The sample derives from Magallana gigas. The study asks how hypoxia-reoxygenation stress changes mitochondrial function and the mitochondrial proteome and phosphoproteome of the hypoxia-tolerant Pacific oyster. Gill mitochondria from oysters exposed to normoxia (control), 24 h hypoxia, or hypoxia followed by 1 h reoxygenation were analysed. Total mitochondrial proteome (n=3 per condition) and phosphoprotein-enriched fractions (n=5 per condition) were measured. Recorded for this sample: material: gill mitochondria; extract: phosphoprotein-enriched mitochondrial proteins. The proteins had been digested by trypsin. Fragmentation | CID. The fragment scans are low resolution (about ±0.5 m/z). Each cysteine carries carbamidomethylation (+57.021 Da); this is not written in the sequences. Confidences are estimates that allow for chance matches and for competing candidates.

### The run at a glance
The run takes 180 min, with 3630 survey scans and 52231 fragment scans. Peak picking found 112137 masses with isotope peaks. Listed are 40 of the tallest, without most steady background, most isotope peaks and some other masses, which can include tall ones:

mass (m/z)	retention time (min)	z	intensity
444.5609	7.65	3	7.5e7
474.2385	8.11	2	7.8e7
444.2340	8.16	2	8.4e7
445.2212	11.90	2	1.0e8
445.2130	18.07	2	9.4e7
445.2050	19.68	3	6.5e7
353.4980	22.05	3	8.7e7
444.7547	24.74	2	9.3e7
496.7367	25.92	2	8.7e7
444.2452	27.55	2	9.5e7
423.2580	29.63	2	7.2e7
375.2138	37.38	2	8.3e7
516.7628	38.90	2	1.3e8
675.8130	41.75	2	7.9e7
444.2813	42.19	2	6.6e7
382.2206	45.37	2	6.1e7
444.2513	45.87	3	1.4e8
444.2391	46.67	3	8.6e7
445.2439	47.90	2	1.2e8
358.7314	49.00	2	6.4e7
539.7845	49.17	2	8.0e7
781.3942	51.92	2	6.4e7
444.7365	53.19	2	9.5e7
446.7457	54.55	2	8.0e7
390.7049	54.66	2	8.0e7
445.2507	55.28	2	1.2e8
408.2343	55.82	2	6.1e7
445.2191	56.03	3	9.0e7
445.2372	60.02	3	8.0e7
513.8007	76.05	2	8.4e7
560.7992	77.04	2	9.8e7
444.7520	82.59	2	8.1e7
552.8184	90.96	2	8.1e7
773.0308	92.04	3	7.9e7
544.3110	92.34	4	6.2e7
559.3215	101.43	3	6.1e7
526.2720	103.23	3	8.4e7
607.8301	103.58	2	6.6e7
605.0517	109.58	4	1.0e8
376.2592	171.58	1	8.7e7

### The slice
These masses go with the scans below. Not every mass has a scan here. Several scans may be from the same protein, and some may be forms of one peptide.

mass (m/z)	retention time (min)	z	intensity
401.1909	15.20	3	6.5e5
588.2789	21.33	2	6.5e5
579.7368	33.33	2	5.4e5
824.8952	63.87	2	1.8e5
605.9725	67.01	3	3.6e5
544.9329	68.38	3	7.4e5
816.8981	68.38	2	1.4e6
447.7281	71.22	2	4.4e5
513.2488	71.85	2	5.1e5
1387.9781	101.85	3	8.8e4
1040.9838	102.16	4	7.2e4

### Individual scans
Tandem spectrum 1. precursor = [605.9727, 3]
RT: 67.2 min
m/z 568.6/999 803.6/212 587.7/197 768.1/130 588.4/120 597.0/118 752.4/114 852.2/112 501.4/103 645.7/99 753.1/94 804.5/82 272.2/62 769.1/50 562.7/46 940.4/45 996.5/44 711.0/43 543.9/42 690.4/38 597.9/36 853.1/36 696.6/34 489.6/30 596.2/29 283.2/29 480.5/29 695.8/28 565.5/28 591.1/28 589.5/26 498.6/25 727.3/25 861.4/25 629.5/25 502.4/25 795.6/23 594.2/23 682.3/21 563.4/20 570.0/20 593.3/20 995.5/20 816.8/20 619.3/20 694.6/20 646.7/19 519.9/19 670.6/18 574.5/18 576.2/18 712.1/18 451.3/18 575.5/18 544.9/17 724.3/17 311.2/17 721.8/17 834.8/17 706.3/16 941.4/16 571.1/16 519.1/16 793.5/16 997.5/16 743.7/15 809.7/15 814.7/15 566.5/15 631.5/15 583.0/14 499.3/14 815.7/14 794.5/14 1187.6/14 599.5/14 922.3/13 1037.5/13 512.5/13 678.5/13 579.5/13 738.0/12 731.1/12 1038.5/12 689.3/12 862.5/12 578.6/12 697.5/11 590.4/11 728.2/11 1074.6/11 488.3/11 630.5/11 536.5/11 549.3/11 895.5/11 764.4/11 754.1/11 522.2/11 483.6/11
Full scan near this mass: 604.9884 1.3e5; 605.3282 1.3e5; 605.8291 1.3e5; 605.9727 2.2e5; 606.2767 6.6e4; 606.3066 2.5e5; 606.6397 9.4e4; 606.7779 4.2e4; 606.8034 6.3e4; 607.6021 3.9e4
Labelled peaks: {"501.4": "y5", "629.5": "y6 +K", "480.5": "y9++ +CGL", "565.5": "y11++ +GI", "645.7": "y12++ +C", "711.0": "y13++ +M", "768.1": "y14++ +N", "803.6": "y15++ +A", "852.2": "y16++ +P", "568.6": "y16+++", "594.2": "b11++", "727.3": "b7-NH3", "502.4": "y5 M+1", "630.5": "y6 M+1", "728.2": "b7-NH3 M+1"}
Best match: IPANMCGICGLKPTAGR (confidence 0.99)
From: fatty acid amide hydrolase (A0A8W8MS98, Magallana gigas)

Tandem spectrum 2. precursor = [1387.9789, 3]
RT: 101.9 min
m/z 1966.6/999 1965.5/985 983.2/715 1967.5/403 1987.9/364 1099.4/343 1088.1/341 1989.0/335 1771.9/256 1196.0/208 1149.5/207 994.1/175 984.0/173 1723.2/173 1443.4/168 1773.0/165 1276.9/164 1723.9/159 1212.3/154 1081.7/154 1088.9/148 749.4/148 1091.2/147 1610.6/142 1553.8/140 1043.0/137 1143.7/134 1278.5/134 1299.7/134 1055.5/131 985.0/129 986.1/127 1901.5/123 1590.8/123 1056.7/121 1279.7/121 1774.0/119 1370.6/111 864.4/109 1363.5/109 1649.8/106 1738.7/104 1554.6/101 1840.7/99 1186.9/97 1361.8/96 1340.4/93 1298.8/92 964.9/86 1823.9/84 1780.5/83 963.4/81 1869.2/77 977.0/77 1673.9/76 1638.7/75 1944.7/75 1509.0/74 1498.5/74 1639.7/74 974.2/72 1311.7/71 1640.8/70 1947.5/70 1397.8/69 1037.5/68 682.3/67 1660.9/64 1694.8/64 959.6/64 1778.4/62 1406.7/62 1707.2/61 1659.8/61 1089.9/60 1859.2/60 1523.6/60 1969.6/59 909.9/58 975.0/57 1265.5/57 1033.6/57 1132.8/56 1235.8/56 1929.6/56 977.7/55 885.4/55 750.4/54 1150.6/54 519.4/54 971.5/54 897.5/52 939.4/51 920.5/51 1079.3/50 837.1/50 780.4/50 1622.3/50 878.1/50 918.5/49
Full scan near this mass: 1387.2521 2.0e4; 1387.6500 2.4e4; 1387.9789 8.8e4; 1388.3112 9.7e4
Labelled peaks: {"519.4": "y5", "749.4": "y7 +ET", "864.4": "y8 +D", "963.4": "y9 +V", "1149.5": "y11 +GE", "1278.5": "y12 +E", "1738.7": "y16", "983.2": "y18++ +PE", "1088.1": "y20++ +PI", "1196.0": "y22++ +SQ", "1610.6": "y31++", "1723.2": "y34++ +PAG", "885.4": "b8", "1055.5": "b10 +GL", "1298.8": "b13 +GGE", "1397.8": "b14 +V", "837.1": "b17++ +SST", "1771.9": "b18 +V", "994.1": "b20++ +SQ", "1043.0": "b21++ +P", "1099.4": "b22++ +I", "1212.3": "b24++ +PE", "1276.9": "b25++ +E", "1037.5": "b10-H2O", "1033.6": "b21-H2O++", "1590.8": "b31-H2O++", "1553.8": "y30++ or b16-H2O", "750.4": "y7 M+1", "1150.6": "y11 M+1", "1279.7": "y12 M+1", "1773.0": "b18 M+1"}
Best match: FKTPENPAGLGGEVSSTVSQPIPEESEDEGEVDETGVESK with an M+1 precursor (confidence 0.25) or FKTPENPAGLGGEVSSTVSQ[Deamidated]PIPEESEDEGEVDETGVESK (confidence 0.15)
From: NAC-A/B domain-containing protein (A0A8W8NM79, Magallana gigas), if the peptide is right

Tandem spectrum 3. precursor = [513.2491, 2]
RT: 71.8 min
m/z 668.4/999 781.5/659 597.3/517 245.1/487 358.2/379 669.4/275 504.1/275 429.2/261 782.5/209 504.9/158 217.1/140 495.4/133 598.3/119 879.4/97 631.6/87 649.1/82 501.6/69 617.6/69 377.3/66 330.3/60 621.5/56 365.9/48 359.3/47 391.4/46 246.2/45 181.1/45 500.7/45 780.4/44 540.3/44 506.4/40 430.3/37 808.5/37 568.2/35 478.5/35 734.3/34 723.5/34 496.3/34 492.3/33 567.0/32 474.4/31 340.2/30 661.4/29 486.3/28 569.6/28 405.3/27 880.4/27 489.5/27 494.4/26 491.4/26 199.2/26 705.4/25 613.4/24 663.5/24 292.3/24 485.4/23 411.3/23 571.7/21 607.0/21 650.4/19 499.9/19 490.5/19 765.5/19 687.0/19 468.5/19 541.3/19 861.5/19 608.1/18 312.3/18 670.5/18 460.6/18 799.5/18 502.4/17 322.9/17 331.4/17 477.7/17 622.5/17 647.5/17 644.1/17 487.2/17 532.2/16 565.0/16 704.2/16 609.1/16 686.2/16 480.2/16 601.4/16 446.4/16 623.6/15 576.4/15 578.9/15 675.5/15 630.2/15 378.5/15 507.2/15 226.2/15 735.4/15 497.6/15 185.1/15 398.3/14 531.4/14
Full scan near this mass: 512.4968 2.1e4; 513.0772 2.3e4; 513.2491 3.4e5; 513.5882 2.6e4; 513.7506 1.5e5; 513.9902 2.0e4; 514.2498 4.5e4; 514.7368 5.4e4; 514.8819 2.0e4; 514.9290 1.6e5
Labelled peaks: none
Best match: unknown

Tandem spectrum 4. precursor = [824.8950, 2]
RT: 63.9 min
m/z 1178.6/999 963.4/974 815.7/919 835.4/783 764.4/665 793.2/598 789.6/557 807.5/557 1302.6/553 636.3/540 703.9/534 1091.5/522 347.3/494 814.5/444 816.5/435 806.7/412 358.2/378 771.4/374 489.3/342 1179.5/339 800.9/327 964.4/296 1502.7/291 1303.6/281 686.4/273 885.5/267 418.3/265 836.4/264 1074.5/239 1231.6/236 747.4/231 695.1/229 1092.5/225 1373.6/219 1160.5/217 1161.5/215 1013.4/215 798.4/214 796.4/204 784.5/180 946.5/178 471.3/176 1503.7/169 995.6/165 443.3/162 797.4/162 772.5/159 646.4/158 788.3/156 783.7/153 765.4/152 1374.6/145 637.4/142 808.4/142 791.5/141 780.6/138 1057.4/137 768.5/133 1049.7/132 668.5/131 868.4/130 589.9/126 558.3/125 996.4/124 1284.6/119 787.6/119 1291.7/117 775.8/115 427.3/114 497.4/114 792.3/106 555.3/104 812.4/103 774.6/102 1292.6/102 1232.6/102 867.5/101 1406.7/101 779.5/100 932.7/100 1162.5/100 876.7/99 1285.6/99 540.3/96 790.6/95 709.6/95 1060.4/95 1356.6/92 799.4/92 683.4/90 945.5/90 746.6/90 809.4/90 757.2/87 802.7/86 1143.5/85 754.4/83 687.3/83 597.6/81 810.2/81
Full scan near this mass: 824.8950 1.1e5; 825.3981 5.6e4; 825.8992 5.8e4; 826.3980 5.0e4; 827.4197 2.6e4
Labelled peaks: {"347.3": "y3 +AEK", "489.3": "y5 +AA", "636.3": "y6 +M[Oxidation]", "764.4": "y7 +Q", "835.4": "y8 +A", "963.4": "y9 +Q", "1091.5": "y10 +Q", "1178.6": "y11 +S", "589.9": "y11++", "1291.7": "y12 +L", "646.4": "y12++", "1406.7": "y13 +D", "703.9": "y13++", "768.5": "y14++ +E", "358.2": "b3 +IED", "471.3": "b4 +L", "558.3": "b5 +S", "686.4": "b6 +Q", "814.5": "b7 +Q", "885.5": "b8 +A", "1013.4": "b9 +Q", "1160.5": "b10 +M[Oxidation]", "1231.6": "b11 +A", "1302.6": "b12 +A", "1373.6": "b13 +A", "1502.7": "b14 +E", "747.4": "y7-NH3", "945.5": "y9-H2O", "946.5": "y9-NH3", "1074.5": "y10-NH3", "540.3": "b5-H2O", "796.4": "b7-H2O", "867.5": "b8-H2O", "868.4": "b8-NH3", "995.6": "b9-H2O", "1143.5": "b10-NH3", "1284.6": "b12-H2O", "1356.6": "b13-NH3", "443.3": "a4", "418.3": "y4 or y8++", "815.7": "parent-H2O++", "637.4": "y6 M+1", "687.3": "b6 M+1", "765.4": "y7 M+1", "836.4": "y8 M+1", "964.4": "y9 M+1", "1092.5": "y10 M+1", "1179.5": "y11 M+1", "1232.6": "b11 M+1", "1292.6": "y12 M+1", "1303.6": "b12 M+1", "1374.6": "b13 M+1", "1503.7": "b14 M+1"}
Best match: IEDLSQQAQM[Oxidation]AAAEK (confidence 0.99)
From: NAC-A/B domain-containing protein (A0A8W8NM79, Magallana gigas)

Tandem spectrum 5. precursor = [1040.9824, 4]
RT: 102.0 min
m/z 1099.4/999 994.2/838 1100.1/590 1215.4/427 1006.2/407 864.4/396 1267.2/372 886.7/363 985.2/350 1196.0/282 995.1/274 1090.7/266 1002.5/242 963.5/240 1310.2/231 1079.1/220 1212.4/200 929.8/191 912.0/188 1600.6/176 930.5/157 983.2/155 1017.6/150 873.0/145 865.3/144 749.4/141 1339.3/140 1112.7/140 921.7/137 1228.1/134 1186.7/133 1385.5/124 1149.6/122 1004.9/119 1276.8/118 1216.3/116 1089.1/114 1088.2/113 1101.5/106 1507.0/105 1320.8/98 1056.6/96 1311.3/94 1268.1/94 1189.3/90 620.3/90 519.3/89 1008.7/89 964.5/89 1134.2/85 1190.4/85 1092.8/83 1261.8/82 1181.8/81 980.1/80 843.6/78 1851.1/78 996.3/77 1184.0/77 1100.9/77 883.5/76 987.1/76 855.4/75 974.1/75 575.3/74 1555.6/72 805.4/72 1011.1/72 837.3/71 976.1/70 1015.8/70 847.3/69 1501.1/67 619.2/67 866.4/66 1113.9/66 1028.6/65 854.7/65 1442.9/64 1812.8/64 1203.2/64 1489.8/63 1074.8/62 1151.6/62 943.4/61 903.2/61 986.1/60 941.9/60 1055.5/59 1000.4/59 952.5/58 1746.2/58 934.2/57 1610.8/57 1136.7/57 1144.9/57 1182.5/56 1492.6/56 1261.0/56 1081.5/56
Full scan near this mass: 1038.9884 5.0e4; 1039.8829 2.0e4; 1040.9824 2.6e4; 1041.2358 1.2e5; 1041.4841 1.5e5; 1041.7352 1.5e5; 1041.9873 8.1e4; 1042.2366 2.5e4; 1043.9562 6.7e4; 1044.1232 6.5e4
Labelled peaks: {"519.3": "y5", "620.3": "y6 +T", "749.4": "y7 +E", "864.4": "y8 +D", "963.5": "y9 +V", "1149.6": "y11 +GE", "805.4": "y15++", "983.2": "y18++ +PEE", "1088.2": "y20++ +PI", "1339.3": "y25++", "1055.5": "b10", "1112.7": "b11 +G", "886.7": "b18++", "994.2": "b20++ +SQ", "1099.4": "b22++ +PI", "1212.4": "b24++ +PE", "1276.8": "b25++ +E", "1507.0": "b29++", "847.3": "y8-NH3", "1079.1": "y20-H2O++", "1186.7": "y22-H2O++", "1151.6": "b12-H2O", "985.2": "b20-H2O++", "865.3": "y8 M+1", "964.5": "y9 M+1"}
Best match: FKTPENPAGLGGEVSSTVSQPIPEESEDEGEVDETGVESK (confidence 0.90)
From: NAC-A/B domain-containing protein (A0A8W8NM79, Magallana gigas)

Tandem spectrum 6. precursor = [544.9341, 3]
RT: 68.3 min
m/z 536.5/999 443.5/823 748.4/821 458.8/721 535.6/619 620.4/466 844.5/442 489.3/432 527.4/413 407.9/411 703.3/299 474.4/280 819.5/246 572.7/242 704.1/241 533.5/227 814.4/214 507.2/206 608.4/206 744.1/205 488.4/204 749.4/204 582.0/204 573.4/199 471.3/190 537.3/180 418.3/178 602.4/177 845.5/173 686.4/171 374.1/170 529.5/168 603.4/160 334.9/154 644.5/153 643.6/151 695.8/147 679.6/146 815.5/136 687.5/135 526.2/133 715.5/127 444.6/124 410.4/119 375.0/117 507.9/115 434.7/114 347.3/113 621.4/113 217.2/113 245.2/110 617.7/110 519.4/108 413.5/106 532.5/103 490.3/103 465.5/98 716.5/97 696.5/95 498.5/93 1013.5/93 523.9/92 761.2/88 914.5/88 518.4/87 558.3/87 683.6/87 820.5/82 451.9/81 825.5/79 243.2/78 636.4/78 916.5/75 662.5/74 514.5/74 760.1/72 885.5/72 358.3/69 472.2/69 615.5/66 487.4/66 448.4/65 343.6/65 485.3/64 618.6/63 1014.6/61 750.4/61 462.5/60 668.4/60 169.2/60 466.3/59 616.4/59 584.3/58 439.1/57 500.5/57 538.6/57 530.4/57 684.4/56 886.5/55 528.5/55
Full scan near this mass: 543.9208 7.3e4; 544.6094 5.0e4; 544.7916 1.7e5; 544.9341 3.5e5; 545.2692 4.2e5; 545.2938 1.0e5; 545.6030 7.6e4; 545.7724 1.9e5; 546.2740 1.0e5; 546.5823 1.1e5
Compared with scan 4, the neutral mass is about 15.99 Da lighter. Recurring here: that scan's b4, b5, b6, b7, b8, b9, y3 and y5. Shifted by that mass, divided by the ion's charge: scan 4's y6 to 620.4, y7 to 748.4, y8 to 819.5, y11++ to 582.0.
Labelled peaks: {"347.3": "y3 +AEK", "418.3": "y4 +A", "489.3": "y5 +A", "245.2": "y5++", "620.4": "y6 +M", "748.4": "y7 +Q", "819.5": "y8 +A", "410.4": "y8++", "474.4": "y9++ +Q", "538.6": "y10++ +Q", "582.0": "y11++ +S", "243.2": "b2 +IE", "358.3": "b3 +D", "471.3": "b4 +L", "558.3": "b5 +S", "686.4": "b6 +Q", "814.4": "b7 +Q", "407.9": "b7++", "885.5": "b8 +A", "443.5": "b8++", "1013.5": "b9 +Q", "608.4": "b11++ +MA", "679.6": "b13++ +AA", "744.1": "b14++ +E", "602.4": "y6-H2O", "668.4": "b6-H2O", "472.2": "b4 M+1", "490.3": "y5 M+1", "621.4": "y6 M+1", "749.4": "y7 M+1", "815.5": "b7 M+1", "820.5": "y8 M+1", "1014.6": "b9 M+1"}
Best match: IEDLSQQAQMAAAEK (confidence 0.99)
From: NAC-A/B domain-containing protein (A0A8W8NM79, Magallana gigas)

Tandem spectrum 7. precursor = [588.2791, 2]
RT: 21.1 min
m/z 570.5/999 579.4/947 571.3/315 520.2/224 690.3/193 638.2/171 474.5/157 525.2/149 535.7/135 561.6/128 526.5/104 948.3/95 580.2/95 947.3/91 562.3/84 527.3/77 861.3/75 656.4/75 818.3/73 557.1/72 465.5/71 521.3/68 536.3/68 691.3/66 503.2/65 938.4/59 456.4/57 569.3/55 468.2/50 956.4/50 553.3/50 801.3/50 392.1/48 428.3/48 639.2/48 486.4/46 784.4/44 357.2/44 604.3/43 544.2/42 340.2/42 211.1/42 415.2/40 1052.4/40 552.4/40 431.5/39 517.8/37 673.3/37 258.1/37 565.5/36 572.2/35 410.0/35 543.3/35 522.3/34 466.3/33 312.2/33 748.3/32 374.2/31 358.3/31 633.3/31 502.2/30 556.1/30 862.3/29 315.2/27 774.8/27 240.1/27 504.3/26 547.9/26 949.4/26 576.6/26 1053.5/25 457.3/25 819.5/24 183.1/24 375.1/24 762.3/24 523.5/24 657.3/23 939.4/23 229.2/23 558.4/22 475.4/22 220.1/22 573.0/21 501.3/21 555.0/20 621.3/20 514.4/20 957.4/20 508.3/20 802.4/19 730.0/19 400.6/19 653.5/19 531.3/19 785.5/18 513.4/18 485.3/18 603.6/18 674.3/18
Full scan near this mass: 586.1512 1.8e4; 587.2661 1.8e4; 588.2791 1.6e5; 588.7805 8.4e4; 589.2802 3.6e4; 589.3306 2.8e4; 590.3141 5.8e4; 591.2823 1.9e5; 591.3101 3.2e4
Labelled peaks: {"220.1": "y2 +NS", "392.1": "y4 +GD", "520.2": "y5 +K", "633.3": "y6 +L", "690.3": "y7 +G", "818.3": "y8 +Q", "947.3": "y9 +E", "474.5": "y9++", "229.2": "b2 +EV", "784.4": "b7", "956.4": "b9 +GD", "535.7": "b10++ +N", "502.2": "y5-H2O", "503.2": "y5-NH3", "673.3": "y7-NH3", "801.3": "y8-NH3", "211.1": "b2-H2O", "468.2": "b4-H2O", "525.2": "b5-H2O", "638.2": "b6-H2O", "938.4": "b9-H2O", "1052.4": "b10-H2O", "579.4": "parent-H2O++", "504.3": "y5-NH3 M+1", "521.3": "y5 M+1", "674.3": "y7-NH3 M+1", "691.3": "y7 M+1", "785.5": "b7 M+1", "802.4": "y8-NH3 M+1", "819.5": "y8 M+1", "957.4": "b9 M+1"}
Best match: EVEQGLKGDNS (confidence 0.99)
From: fatty acid amide hydrolase (A0A8W8MS98, Magallana gigas)

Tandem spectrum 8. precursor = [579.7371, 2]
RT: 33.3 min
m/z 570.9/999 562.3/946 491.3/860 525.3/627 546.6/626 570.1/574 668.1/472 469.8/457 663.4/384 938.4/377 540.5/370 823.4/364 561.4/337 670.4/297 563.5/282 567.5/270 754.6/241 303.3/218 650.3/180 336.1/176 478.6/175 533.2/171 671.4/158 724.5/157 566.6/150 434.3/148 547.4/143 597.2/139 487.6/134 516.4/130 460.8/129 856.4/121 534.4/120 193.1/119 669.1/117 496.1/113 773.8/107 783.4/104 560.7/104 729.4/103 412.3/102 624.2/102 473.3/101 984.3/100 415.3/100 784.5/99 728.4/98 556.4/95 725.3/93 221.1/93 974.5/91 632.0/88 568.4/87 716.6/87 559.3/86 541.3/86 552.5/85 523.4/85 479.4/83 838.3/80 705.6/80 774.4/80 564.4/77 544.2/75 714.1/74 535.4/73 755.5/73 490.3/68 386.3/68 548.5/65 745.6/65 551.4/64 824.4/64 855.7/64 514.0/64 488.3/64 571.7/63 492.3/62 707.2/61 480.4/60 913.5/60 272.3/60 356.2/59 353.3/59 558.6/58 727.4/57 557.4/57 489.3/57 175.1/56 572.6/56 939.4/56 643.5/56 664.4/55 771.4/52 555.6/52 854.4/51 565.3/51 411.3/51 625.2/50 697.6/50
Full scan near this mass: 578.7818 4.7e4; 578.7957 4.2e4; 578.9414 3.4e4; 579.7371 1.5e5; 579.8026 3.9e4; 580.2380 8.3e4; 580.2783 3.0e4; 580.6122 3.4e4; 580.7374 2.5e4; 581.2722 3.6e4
Labelled peaks: {"175.1": "y1 +R", "303.3": "y2 +Q", "434.3": "y3 +M", "491.3": "y4 +G", "562.3": "y5 +A", "663.4": "y6 +T", "823.4": "y7 +C", "412.3": "y7++", "938.4": "y8 +D", "469.8": "y8++", "221.1": "b2 +GY", "336.1": "b3 +D", "496.1": "b4 +C", "597.2": "b5 +T", "668.1": "b6 +A", "856.4": "b8 +GM", "984.3": "b9 +Q", "473.3": "y4-H2O", "650.3": "b6-H2O", "838.3": "b8-H2O", "193.1": "a2", "570.9": "parent-H2O++", "492.3": "y4 M+1", "563.5": "y5 M+1", "664.4": "y6 M+1", "669.1": "b6 M+1", "824.4": "y7 M+1", "939.4": "y8 M+1"}
Best match: GYDCTAGMQR (confidence 0.99)
From: fatty acid amide hydrolase (A0A8W8MS98, Magallana gigas)

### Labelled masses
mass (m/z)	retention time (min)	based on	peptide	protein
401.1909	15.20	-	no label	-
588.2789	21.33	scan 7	EVEQGLKGDNS	fatty acid amide hydrolase (A0A8W8MS98)
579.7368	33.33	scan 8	GYDCTAGMQR	fatty acid amide hydrolase (A0A8W8MS98)
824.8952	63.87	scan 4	IEDLSQQAQM[Oxidation]AAAEK	NAC-A/B domain-containing protein (A0A8W8NM79)
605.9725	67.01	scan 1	IPANMCGICGLKPTAGR	fatty acid amide hydrolase (A0A8W8MS98)
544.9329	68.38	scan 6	IEDLSQQAQMAAAEK	NAC-A/B domain-containing protein (A0A8W8NM79)
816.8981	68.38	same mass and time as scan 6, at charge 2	IEDLSQQAQMAAAEK	NAC-A/B domain-containing protein (A0A8W8NM79)
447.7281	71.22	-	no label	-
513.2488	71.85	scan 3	no label	-
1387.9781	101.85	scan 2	FKTPENPAGLGGEVSSTVSQPIPEESEDEGEVDETGVESK with an M+1 precursor (only a guess)	NAC-A/B domain-containing protein (A0A8W8NM79), if the peptide is right
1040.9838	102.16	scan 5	FKTPENPAGLGGEVSSTVSQPIPEESEDEGEVDETGVESK	NAC-A/B domain-containing protein (A0A8W8NM79)

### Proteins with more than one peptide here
- Scans 1, 7 and 8: 3 peptides of fatty acid amide hydrolase (A0A8W8MS98, Magallana gigas). These scans cover residues 155-164, 250-266 and 575-585 of its 585 residues.
- Scans 4, 5 and 6: 2 peptides of NAC-A/B domain-containing protein (A0A8W8NM79, Magallana gigas). These scans cover residues 132-186 of its 222 residues. Scan 2 may belong here too.